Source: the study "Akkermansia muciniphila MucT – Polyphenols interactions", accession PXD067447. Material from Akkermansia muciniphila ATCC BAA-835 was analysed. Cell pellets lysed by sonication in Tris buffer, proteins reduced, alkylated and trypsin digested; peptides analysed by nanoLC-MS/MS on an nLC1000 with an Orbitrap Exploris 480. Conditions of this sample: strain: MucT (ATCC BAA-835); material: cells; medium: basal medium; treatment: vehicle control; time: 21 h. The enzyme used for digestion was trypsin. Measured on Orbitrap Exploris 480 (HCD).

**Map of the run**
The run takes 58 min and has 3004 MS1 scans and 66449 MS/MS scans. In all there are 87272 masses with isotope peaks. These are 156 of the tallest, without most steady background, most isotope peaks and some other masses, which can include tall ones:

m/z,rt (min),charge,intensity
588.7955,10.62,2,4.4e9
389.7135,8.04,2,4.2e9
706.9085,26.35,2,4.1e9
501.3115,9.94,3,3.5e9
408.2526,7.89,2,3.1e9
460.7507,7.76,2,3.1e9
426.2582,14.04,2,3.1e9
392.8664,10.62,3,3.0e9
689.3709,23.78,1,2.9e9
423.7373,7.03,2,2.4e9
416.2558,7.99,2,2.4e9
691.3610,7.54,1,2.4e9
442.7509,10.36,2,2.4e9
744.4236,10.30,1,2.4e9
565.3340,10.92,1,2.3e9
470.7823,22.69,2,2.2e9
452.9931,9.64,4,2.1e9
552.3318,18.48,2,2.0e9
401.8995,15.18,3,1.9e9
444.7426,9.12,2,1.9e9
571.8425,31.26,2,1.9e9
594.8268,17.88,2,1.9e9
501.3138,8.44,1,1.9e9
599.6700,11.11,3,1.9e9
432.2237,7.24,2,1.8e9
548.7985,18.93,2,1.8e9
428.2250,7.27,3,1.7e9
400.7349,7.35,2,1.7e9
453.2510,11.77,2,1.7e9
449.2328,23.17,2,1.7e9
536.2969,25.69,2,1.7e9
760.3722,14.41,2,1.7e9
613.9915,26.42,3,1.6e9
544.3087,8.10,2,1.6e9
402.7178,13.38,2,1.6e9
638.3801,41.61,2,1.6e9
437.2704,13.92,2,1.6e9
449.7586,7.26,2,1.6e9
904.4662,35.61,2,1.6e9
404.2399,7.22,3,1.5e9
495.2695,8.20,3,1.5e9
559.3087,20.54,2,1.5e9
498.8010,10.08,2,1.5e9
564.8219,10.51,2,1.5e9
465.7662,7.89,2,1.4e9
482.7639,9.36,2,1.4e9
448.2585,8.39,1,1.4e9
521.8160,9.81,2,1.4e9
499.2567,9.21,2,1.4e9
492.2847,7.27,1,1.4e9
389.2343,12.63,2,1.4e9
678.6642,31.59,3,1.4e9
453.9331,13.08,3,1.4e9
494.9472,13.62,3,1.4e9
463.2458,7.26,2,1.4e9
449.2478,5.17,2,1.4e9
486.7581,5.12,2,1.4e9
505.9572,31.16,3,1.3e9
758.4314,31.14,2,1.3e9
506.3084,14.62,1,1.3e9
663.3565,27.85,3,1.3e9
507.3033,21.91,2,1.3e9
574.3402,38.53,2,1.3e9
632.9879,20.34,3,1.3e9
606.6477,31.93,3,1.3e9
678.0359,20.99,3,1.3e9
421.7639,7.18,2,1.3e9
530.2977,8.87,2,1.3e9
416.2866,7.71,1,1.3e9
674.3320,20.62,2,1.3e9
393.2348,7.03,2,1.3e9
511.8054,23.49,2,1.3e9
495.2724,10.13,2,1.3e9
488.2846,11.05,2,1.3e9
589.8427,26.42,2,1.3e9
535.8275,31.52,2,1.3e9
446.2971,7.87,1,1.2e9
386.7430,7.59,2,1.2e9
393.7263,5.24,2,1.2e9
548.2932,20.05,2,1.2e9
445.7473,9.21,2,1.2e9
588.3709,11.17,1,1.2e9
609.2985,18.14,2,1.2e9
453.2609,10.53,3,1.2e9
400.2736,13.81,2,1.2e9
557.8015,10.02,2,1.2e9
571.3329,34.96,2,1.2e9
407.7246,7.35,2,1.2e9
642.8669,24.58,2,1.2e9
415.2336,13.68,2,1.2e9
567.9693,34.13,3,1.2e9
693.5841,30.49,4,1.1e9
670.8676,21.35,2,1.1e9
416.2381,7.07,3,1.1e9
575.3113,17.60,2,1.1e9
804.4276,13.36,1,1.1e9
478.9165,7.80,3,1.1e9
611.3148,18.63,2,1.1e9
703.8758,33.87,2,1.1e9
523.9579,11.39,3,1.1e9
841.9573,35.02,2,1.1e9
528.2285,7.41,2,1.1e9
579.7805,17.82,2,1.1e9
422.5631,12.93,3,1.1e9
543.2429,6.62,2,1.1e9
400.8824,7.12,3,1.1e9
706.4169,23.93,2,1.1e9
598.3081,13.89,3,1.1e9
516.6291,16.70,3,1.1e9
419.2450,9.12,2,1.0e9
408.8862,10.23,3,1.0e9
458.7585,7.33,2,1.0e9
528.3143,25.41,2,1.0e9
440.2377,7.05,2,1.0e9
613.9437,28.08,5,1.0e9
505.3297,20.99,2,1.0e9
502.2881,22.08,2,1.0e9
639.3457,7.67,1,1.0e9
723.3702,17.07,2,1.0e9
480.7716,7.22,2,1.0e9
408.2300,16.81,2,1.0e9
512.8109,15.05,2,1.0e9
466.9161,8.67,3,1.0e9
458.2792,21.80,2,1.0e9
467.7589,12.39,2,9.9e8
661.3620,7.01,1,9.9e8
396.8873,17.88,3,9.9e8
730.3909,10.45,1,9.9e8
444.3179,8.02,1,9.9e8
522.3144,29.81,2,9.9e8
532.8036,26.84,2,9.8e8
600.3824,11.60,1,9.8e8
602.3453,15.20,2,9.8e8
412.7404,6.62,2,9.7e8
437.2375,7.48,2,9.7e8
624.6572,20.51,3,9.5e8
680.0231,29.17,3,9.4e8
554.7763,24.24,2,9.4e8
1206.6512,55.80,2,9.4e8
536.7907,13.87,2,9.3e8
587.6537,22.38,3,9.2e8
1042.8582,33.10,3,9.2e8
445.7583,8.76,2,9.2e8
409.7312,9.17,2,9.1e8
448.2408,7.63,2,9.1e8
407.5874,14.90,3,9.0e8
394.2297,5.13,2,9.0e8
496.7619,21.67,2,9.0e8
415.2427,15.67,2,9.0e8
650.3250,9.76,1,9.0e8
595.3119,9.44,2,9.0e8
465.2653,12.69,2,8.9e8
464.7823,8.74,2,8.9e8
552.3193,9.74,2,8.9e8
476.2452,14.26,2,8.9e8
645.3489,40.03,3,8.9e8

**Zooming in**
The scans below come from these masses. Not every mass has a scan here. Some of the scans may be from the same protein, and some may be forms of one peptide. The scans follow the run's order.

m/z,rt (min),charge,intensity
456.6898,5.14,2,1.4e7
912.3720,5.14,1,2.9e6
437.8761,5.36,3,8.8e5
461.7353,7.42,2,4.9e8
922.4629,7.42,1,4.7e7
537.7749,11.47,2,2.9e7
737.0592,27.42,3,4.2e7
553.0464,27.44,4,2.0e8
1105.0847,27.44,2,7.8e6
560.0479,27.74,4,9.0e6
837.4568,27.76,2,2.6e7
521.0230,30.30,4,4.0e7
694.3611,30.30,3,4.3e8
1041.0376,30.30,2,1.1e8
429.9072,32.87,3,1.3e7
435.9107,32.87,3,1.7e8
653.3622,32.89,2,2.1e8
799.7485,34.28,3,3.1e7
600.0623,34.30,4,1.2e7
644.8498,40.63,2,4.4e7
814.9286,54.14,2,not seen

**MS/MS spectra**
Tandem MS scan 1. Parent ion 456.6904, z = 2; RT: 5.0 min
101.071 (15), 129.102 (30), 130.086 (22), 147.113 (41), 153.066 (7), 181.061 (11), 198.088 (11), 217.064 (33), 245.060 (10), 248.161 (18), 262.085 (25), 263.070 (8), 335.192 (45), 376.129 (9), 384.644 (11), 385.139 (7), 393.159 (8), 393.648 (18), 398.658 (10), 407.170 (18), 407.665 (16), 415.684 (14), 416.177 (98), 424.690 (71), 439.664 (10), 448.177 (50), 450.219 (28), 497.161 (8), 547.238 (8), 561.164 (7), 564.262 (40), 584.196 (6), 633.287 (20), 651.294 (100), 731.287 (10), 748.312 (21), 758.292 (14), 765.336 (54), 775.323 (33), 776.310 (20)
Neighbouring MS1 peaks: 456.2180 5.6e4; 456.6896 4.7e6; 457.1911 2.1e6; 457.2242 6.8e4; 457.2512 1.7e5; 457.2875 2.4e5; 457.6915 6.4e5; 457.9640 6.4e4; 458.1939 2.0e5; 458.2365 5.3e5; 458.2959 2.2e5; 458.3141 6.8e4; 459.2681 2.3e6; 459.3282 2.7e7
ID: M[+15.9949]NSNDSTK
Assignment confidence: almost certain, 99%
Fragment assignments: 129.102 = y1-H2O | 130.086 = y1-NH3 | 147.113 = y1 | 198.088 = b2-CH4SO | 245.060 = b2-NH3 | 248.161 = y2 | 262.085 = b2 | 335.192 = y3 | 424.690 = precursor-CH4SO(2+) | 448.177 = precursor-NH3(2+) | 450.219 = y4 | 547.238 = y5-NH3 | 561.164 = b5-NH3 | 564.262 = y5 | 633.287 = y6-H2O | 651.294 = y6 | 748.312 = y7-NH3 | 765.336 = y7

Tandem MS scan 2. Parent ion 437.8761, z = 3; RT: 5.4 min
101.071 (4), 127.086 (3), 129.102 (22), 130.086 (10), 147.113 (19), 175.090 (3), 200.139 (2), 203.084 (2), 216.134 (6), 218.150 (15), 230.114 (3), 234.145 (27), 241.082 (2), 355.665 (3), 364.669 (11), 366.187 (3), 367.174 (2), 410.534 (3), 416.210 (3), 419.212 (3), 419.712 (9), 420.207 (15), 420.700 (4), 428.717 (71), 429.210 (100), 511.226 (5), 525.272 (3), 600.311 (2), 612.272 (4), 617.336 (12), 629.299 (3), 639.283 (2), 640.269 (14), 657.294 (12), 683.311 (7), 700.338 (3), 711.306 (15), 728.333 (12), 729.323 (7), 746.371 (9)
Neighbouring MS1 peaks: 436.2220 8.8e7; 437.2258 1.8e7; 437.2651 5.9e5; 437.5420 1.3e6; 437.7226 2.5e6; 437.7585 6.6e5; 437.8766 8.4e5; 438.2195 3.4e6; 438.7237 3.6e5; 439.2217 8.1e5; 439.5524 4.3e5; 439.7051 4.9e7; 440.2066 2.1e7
ID: M[+15.9949]NSNDSTKNKR via the M+1 peak
Assignment confidence: about even, 45%
Close rivals: HITDYVFSDSK (less likely, 10%)
Fragment assignments for the first candidate: 416.210 = precursor-CH4SO(3+) | 525.272 = y9(2+)

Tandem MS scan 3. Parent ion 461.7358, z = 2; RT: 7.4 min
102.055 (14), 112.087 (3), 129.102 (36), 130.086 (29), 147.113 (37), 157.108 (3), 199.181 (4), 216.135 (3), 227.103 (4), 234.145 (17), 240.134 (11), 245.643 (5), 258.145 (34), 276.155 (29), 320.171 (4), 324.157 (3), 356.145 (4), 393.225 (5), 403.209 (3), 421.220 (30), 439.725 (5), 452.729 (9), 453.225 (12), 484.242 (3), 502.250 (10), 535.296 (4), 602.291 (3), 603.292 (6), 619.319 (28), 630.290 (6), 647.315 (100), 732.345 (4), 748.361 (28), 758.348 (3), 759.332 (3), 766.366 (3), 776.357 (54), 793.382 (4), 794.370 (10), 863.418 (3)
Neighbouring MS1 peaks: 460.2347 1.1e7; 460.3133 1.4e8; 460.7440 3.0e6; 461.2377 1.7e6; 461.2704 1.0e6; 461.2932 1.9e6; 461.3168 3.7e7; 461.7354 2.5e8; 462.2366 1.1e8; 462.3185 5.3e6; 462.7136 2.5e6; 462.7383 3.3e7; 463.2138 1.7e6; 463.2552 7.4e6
ID: RYTPEEK
Assignment confidence: almost certain, 99%
Fragment assignments: 102.055 = immonium E | 112.087 = immonium R-NH3 | 129.102 = y1-H2O | 130.086 = y1-NH3 | 147.113 = y1 | 227.103 = int(PE) | 258.145 = y2-H2O | 276.155 = y2 | 320.171 = b2 | 324.157 = b5(2+) | 356.145 = int(PEE) | 393.225 = a3 | 403.209 = b3-H2O | 421.220 = b3 | 452.729 = precursor-H2O(2+) | 453.225 = precursor-NH3(2+) | 484.242 = y4-H2O | 502.250 = y4 | 603.292 = y5 | 619.319 = a5 | 630.290 = b5-NH3 | 647.315 = b5 | 748.361 = a6 | 758.348 = b6-H2O | 759.332 = b6-NH3 | 766.366 = y6 | 776.357 = b6

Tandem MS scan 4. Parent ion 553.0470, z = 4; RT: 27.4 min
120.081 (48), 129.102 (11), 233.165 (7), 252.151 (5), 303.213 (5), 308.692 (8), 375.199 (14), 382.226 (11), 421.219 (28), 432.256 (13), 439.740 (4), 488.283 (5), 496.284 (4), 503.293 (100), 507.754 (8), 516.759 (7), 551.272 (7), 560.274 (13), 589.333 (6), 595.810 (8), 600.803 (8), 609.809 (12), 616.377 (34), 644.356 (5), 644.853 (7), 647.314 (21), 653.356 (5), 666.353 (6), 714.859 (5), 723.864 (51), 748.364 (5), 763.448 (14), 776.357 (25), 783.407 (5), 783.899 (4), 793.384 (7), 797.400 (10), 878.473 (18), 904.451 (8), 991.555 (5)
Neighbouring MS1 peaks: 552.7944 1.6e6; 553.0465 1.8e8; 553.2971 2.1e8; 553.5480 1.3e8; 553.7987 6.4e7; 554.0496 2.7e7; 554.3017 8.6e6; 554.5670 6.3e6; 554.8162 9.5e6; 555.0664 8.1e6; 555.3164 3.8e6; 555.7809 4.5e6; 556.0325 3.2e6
Relative to scan 3, the neutral mass is about 1286.70 Da heavier. Shared peaks include scan 3's b3, b5 and b6.
ID: RYTPEEKQSVLDFIAERK
Assignment confidence: almost certain, 99%
Fragment assignments: 120.081 = immonium F | 129.102 = y1-H2O | 252.151 = y4(2+) | 303.213 = y2 | 308.692 = y5(2+) | 382.226 = y6(2+) | 421.219 = b3 | 432.256 = y3 | 439.740 = y7(2+) | 496.284 = y8(2+) | 503.293 = y4 | 507.754 = b8-H2O(2+) | 516.759 = b8(2+) | 551.272 = b9-H2O(2+) | 560.274 = b9(2+) | 589.333 = y10(2+) | 600.803 = b10-H2O(2+) | 609.809 = b10(2+) | 616.377 = y5 | 644.356 = y11-H2O(2+) | 644.853 = y11-NH3(2+) | 647.314 = b5 | 653.356 = y11(2+) | 666.353 = b11(2+) | 714.859 = b12-H2O(2+) | 723.864 = b12(2+) | 748.364 = a6 | 763.448 = y6 | 776.357 = b6 | 797.400 = b13(2+) | 878.473 = y7 | 904.451 = b7 | 991.555 = y8

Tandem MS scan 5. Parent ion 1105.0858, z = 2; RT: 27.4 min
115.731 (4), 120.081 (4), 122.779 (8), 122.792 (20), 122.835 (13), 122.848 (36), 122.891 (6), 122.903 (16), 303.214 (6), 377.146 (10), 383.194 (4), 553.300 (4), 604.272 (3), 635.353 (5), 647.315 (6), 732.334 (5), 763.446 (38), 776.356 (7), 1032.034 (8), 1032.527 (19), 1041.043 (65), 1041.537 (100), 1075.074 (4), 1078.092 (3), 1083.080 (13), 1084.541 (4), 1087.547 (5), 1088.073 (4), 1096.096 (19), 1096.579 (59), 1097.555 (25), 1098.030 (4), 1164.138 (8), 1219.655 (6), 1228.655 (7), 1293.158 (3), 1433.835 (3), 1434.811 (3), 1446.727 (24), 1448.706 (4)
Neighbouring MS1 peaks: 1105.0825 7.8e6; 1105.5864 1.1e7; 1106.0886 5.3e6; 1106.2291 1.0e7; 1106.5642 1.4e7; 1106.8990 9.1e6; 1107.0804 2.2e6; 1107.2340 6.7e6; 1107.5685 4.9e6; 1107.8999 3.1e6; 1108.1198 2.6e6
Same neutral mass as scan 4, at another charge and at about the same time. Recurring here: scan 4's b5, b6, y2 and y6.
ID: RYTPEEKQSVLDFIAERK
Assignment confidence: highly likely, 90%
Fragment assignments: 120.081 = immonium F | 303.214 = y2 | 647.315 = b5 | 763.446 = y6 | 776.356 = b6 | 1032.034 = b17(2+) | 1032.527 = b17(2+)+i | 1096.579 = precursor-NH3(2+) | 1446.727 = b12

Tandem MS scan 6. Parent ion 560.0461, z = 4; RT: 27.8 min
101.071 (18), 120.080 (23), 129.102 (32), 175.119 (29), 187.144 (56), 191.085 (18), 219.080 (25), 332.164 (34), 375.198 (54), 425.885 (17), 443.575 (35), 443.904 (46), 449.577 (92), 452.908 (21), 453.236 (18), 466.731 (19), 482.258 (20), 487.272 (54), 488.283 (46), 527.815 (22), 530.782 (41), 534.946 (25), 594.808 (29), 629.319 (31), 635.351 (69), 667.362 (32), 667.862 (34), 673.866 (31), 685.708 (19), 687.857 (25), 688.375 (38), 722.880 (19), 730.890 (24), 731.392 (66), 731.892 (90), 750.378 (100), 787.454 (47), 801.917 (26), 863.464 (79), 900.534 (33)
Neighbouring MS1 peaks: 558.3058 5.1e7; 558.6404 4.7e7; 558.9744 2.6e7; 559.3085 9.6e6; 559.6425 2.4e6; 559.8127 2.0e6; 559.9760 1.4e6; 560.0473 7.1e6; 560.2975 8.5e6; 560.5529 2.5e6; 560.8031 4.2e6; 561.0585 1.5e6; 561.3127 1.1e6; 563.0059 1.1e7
ID: RRYTPEEKQSVLDFIAER
Assignment confidence: almost certain, 99%
Fragment assignments: 101.071 = immonium Q | 120.080 = immonium F | 175.119 = y1 | 375.198 = y3 | 425.885 = b10(3+) | 466.731 = b7(2+) | 488.283 = y4 | 530.782 = b8(2+) | 534.946 = b13(3+) | 594.808 = b9(2+) | 629.319 = b10-H2O(2+) | 635.351 = y5 | 687.857 = b11(2+) | 750.378 = y6 | 801.917 = b13(2+) | 863.464 = y7

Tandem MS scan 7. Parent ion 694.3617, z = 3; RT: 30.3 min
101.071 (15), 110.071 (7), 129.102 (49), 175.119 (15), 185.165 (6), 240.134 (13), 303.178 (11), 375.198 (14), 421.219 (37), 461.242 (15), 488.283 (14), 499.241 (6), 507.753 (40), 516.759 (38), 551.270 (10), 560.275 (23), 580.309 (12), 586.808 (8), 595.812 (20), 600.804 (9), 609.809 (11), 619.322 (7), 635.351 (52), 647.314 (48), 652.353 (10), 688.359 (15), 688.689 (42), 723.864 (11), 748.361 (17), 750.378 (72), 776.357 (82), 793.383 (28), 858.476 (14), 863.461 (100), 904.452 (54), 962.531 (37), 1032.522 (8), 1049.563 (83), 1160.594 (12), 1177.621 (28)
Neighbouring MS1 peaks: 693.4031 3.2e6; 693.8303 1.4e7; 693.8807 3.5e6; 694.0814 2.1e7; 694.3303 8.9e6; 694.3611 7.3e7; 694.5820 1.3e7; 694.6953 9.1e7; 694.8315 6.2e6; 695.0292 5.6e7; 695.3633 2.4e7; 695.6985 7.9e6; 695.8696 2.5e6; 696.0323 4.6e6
Against scan 5, this peptide measures about 128.09 Da lighter. Recurring here: scan 5's b5 and b6. Shifted by that mass: scan 5's y2 to 175.119 (y1 here), y6 to 635.351 (y5 here).
ID: RYTPEEKQSVLDFIAER
Assignment confidence: almost certain, 99%
Fragment assignments: 101.071 = immonium Q | 175.119 = y1 | 375.198 = y3 | 421.219 = b3 | 461.242 = int(FIAE) | 488.283 = y4 | 507.753 = b8-H2O(2+) | 516.759 = b8(2+) | 551.270 = b9-H2O(2+) | 560.275 = b9(2+) | 580.309 = y10-H2O(2+) | 600.804 = b10-H2O(2+) | 609.809 = b10(2+) | 619.322 = a5 | 635.351 = y5 | 647.314 = b5 | 688.359 = precursor-H2O(3+) | 688.689 = precursor-NH3(3+) | 723.864 = b12(2+) | 748.361 = a6 | 750.378 = y6 | 776.357 = b6 | 863.461 = y7 | 904.452 = b7 | 962.531 = y8 | 1049.563 = y9 | 1160.594 = y10-NH3 | 1177.621 = y10

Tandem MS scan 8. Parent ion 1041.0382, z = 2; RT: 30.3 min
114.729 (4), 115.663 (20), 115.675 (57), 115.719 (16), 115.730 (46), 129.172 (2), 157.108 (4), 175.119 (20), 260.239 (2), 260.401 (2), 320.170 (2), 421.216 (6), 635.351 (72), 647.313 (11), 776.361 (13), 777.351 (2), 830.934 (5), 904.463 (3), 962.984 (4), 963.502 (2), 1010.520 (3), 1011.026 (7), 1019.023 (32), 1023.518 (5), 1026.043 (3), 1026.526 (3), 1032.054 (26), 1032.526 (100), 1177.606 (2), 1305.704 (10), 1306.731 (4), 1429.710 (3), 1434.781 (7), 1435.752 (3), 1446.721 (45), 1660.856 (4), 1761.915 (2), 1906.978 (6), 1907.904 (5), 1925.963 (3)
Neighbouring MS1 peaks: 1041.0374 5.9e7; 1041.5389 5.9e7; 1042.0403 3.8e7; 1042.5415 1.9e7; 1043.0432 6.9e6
The same neutral mass as scan 7, in a different charge state and at about the same time. The peaks in common include that scan's b3, b5, b6, b7, y1, y5 and y10.
ID: RYTPEEKQSVLDFIAER
Assignment confidence: almost certain, 99%
Fragment assignments: 157.108 = y1-H2O | 175.119 = y1 | 320.170 = b2 | 421.216 = b3 | 635.351 = y5 | 647.313 = b5 | 776.361 = b6 | 830.934 = y14(2+) | 904.463 = b7 | 962.984 = y16(2+) | 1032.526 = b8 | 1177.606 = y10 | 1305.704 = y11 | 1429.710 = b12-NH3 | 1434.781 = y12 | 1446.721 = b12 | 1660.856 = y14 | 1761.915 = y15 | 1906.978 = b16 | 1907.904 = y16-NH3

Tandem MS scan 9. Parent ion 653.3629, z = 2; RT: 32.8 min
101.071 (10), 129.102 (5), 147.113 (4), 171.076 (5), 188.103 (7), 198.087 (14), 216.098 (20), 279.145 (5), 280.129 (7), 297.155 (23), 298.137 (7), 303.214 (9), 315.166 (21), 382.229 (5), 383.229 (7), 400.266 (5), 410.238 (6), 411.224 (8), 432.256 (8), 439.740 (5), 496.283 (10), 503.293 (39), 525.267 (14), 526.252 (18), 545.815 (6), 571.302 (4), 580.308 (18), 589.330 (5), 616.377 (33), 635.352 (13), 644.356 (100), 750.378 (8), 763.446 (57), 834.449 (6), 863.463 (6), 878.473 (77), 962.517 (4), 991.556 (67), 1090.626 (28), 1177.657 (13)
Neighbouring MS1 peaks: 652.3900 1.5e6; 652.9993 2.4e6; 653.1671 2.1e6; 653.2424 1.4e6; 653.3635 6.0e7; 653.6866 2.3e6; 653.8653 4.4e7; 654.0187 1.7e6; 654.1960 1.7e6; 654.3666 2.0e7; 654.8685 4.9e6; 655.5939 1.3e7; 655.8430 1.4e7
Relative to scan 5, the neutral mass is about 903.45 Da lighter. Recurring here: that scan's y2 and y6. Shifted by that mass, divided by the ion's charge: that scan's b17(2+) to 580.308 (b10(2+) here).
ID: QSVLDFIAERK
Assignment confidence: almost certain, 99%
Fragment assignments: 101.071 = a1 | 129.102 = y1-H2O | 147.113 = y1 | 188.103 = a2 | 198.087 = b2-H2O | 216.098 = b2 | 297.155 = b3-H2O | 298.137 = b3-NH3 | 303.214 = y2 | 315.166 = b3 | 382.229 = y6(2+) | 410.238 = b4-H2O | 411.224 = b4-NH3 | 432.256 = y3 | 439.740 = y7(2+) | 496.283 = y8(2+) | 503.293 = y4 | 525.267 = b5-H2O | 526.252 = b5-NH3 | 545.815 = y9(2+) | 571.302 = b10-H2O(2+) | 580.308 = b10(2+) | 589.330 = y10(2+) | 616.377 = y5 | 644.356 = precursor-H2O(2+) | 763.446 = y6 | 878.473 = y7 | 991.556 = y8 | 1090.626 = y9 | 1177.657 = y10

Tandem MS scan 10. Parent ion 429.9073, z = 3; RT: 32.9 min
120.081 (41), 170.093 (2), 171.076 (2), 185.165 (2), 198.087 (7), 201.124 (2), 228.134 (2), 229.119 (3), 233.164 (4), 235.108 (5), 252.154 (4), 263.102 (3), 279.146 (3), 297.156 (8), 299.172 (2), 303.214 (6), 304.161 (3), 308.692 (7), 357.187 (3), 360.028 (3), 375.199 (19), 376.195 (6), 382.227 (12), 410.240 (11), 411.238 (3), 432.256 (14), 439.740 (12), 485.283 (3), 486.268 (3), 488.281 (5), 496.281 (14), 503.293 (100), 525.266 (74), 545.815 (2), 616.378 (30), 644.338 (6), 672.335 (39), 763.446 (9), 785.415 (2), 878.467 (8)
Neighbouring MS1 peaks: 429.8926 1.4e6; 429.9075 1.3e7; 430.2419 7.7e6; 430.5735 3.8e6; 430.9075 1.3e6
Against scan 9, this peptide measures about 18.01 Da lighter. The peaks in common include scan 9's y4, y5, y6, y6(2+), y7, y7(2+), y8(2+) and y9(2+). Shifted by that mass: that scan's b2 to 198.087, b3 to 297.156.
ID: QS[-18.0106]VLDFIAERK
Assignment confidence: highly likely, 90%
Fragment assignments: 120.081 = immonium F | 170.093 = a2 | 198.087 = b2 | 201.124 = int(LD-CO) | 229.119 = int(LD) | 235.108 = int(DF-CO) | 263.102 = int(DF) | 279.146 = b3-H2O | 297.156 = b3 | 303.214 = y2 | 308.692 = y5(2+) | 357.187 = int(AER) | 382.227 = y6(2+) | 410.240 = b4 | 432.256 = y3 | 439.740 = y7(2+) | 485.283 = y4-H2O | 486.268 = y4-NH3 | 496.281 = y8(2+) | 503.293 = y4 | 525.266 = b5 | 545.815 = y9(2+) | 616.378 = y5 | 644.338 = a6 | 672.335 = b6 | 763.446 = y6 | 785.415 = b7 | 878.467 = y7

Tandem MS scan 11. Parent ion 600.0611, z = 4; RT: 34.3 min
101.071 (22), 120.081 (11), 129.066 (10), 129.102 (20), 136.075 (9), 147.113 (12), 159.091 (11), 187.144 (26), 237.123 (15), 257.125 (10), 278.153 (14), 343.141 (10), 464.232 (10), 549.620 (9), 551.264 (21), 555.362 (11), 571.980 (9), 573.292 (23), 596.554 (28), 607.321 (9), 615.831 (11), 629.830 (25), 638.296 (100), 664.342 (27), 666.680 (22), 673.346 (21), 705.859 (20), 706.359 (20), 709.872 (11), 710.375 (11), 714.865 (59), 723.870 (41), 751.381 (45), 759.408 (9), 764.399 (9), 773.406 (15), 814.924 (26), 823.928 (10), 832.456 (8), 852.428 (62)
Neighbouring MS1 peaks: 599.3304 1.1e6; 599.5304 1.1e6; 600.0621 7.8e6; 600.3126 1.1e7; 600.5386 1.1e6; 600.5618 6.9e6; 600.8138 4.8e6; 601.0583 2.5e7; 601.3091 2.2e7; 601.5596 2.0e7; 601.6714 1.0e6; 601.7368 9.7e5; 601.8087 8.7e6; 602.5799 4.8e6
ID: GAQKEAAERFGISTVTISSWMK
Assignment confidence: almost certain, 99%
Fragment assignments: 101.071 = a2 | 120.081 = immonium F | 129.066 = b2 | 129.102 = y1-H2O | 147.113 = y1 | 159.091 = immonium W | 257.125 = b3 | 278.153 = y2 | 464.232 = y3 | 549.620 = b16(3+) | 551.264 = y4 | 573.292 = b11(2+) | 629.830 = b12(2+) | 638.296 = y5 | 664.342 = b13-H2O(2+) | 673.346 = b13(2+) | 714.865 = b14-H2O(2+) | 723.870 = b14(2+) | 751.381 = y6 | 764.399 = b15-H2O(2+) | 773.406 = b15(2+) | 814.924 = b16-H2O(2+) | 823.928 = b16(2+) | 852.428 = y7

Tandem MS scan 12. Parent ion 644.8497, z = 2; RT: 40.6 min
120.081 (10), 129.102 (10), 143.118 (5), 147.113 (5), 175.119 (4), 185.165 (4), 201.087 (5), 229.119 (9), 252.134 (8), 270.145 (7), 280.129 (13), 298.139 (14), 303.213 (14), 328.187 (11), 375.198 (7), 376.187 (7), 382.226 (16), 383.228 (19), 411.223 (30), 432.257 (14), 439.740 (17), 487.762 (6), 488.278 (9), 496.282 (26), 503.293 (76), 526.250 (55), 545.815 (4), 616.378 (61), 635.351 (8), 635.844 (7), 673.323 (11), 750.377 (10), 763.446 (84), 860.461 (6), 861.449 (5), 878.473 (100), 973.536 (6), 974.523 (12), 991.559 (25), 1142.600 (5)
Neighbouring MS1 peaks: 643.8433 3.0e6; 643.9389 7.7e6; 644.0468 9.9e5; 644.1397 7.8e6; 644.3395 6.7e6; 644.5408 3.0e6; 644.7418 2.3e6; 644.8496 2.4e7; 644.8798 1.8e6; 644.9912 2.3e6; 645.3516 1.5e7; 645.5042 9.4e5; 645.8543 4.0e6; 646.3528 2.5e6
Against scan 9, this peptide measures about 17.03 Da lighter. Shared peaks include scan 9's y5, y6, y6(2+), y7, y7(2+), y8, y8(2+) and y9(2+). Moved by the same mass: that scan's b3 to 298.139.
ID: [-17.0265]-QSVLDFIAERK
Assignment confidence: almost certain, 99%
Fragment assignments: 120.081 = immonium F | 129.102 = y1-H2O | 147.113 = y1 | 201.087 = int(AE) | 229.119 = int(LD) | 270.145 = a3 | 280.129 = b3-H2O | 298.139 = b3 | 303.213 = y2 | 328.187 = int(VLD) | 376.187 = int(LDF) | 382.226 = y6(2+) | 383.228 = a4 | 411.223 = b4 | 432.257 = y3 | 439.740 = y7(2+) | 496.282 = y8(2+) | 503.293 = y4 | 526.250 = b5 | 545.815 = y9(2+) | 616.378 = y5 | 635.844 = precursor-H2O(2+) | 673.323 = b6 | 763.446 = y6 | 860.461 = y7-H2O | 861.449 = y7-NH3 | 878.473 = y7 | 974.523 = y8-NH3 | 991.559 = y8

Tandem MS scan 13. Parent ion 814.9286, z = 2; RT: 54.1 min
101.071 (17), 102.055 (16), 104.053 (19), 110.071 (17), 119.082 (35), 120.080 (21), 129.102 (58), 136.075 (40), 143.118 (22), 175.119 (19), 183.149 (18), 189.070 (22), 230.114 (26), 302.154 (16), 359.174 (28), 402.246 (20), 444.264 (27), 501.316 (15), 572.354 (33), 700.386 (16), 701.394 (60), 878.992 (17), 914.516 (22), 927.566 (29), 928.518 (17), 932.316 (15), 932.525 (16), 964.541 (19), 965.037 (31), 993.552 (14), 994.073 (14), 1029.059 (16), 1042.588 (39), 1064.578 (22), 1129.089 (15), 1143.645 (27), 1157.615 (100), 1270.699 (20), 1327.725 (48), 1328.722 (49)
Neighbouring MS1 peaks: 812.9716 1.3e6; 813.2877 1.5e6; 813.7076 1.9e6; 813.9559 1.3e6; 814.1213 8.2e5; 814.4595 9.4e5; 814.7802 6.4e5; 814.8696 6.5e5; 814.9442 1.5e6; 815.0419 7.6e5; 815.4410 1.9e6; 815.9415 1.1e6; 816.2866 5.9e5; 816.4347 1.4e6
ID: unidentified
Several fragments fit a peptide of similar m/z: MGIGIDDILEAVVQR, charge 2, m/z 814.94; its peaks: 175.119 = y1 | 189.070 = b2 | 302.154 = b3 | 359.174 = b4 | 402.246 = y3 | 501.316 = y4 | 572.354 = y5 | 701.394 = y6 | 927.566 = y8 | 1042.588 = y9 | 1157.615 = y10 | 1270.699 = y11 | 1327.725 = y12

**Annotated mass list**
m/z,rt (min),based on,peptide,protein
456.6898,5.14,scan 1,M[+15.9949]NSNDSTK,Transposase IS3/IS911 family protein (B2ULS7)
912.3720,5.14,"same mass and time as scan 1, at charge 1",M[+15.9949]NSNDSTK,Transposase IS3/IS911 family protein (B2ULS7)
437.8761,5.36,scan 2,M[+15.9949]NSNDSTKNKR via the M+1 peak (only a guess),"Transposase IS3/IS911 family protein (B2ULS7), if the peptide is right"
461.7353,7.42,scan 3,RYTPEEK,Transposase IS3/IS911 family protein (B2ULS7)
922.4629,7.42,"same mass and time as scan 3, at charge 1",RYTPEEK,Transposase IS3/IS911 family protein (B2ULS7)
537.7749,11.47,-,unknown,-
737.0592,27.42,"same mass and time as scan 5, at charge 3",RYTPEEKQSVLDFIAERK,Transposase IS3/IS911 family protein (B2ULS7)
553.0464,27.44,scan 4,RYTPEEKQSVLDFIAERK,Transposase IS3/IS911 family protein (B2ULS7)
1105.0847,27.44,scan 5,RYTPEEKQSVLDFIAERK,Transposase IS3/IS911 family protein (B2ULS7)
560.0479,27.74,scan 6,RRYTPEEKQSVLDFIAER,Transposase IS3/IS911 family protein (B2ULS7)
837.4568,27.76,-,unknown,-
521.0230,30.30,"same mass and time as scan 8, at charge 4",RYTPEEKQSVLDFIAER,Transposase IS3/IS911 family protein (B2ULS7)
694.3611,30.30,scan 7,RYTPEEKQSVLDFIAER,Transposase IS3/IS911 family protein (B2ULS7)
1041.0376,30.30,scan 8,RYTPEEKQSVLDFIAER,Transposase IS3/IS911 family protein (B2ULS7)
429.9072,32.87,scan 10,QS[-18.0106]VLDFIAERK,Transposase IS3/IS911 family protein (B2ULS7)
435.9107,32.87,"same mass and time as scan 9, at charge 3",QSVLDFIAERK,Transposase IS3/IS911 family protein (B2ULS7)
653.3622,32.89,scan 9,QSVLDFIAERK,Transposase IS3/IS911 family protein (B2ULS7)
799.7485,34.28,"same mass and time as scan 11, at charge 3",GAQKEAAERFGISTVTISSWMK,Transposase IS3/IS911 family protein (B2ULS7)
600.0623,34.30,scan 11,GAQKEAAERFGISTVTISSWMK,Transposase IS3/IS911 family protein (B2ULS7)
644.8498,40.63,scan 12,[-17.0265]-QSVLDFIAERK,Transposase IS3/IS911 family protein (B2ULS7)
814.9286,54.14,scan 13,unknown,-

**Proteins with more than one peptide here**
- Scans 1, 3, 4, 5, 6, 7, 8, 9, 10, 11 and 12: 7 peptides of Transposase IS3/IS911 family protein (Amuc_0127, B2ULS7). These scans cover residues 1-8, 11-29 and 35-56 of its 126 residues. Scan 2 may belong here too.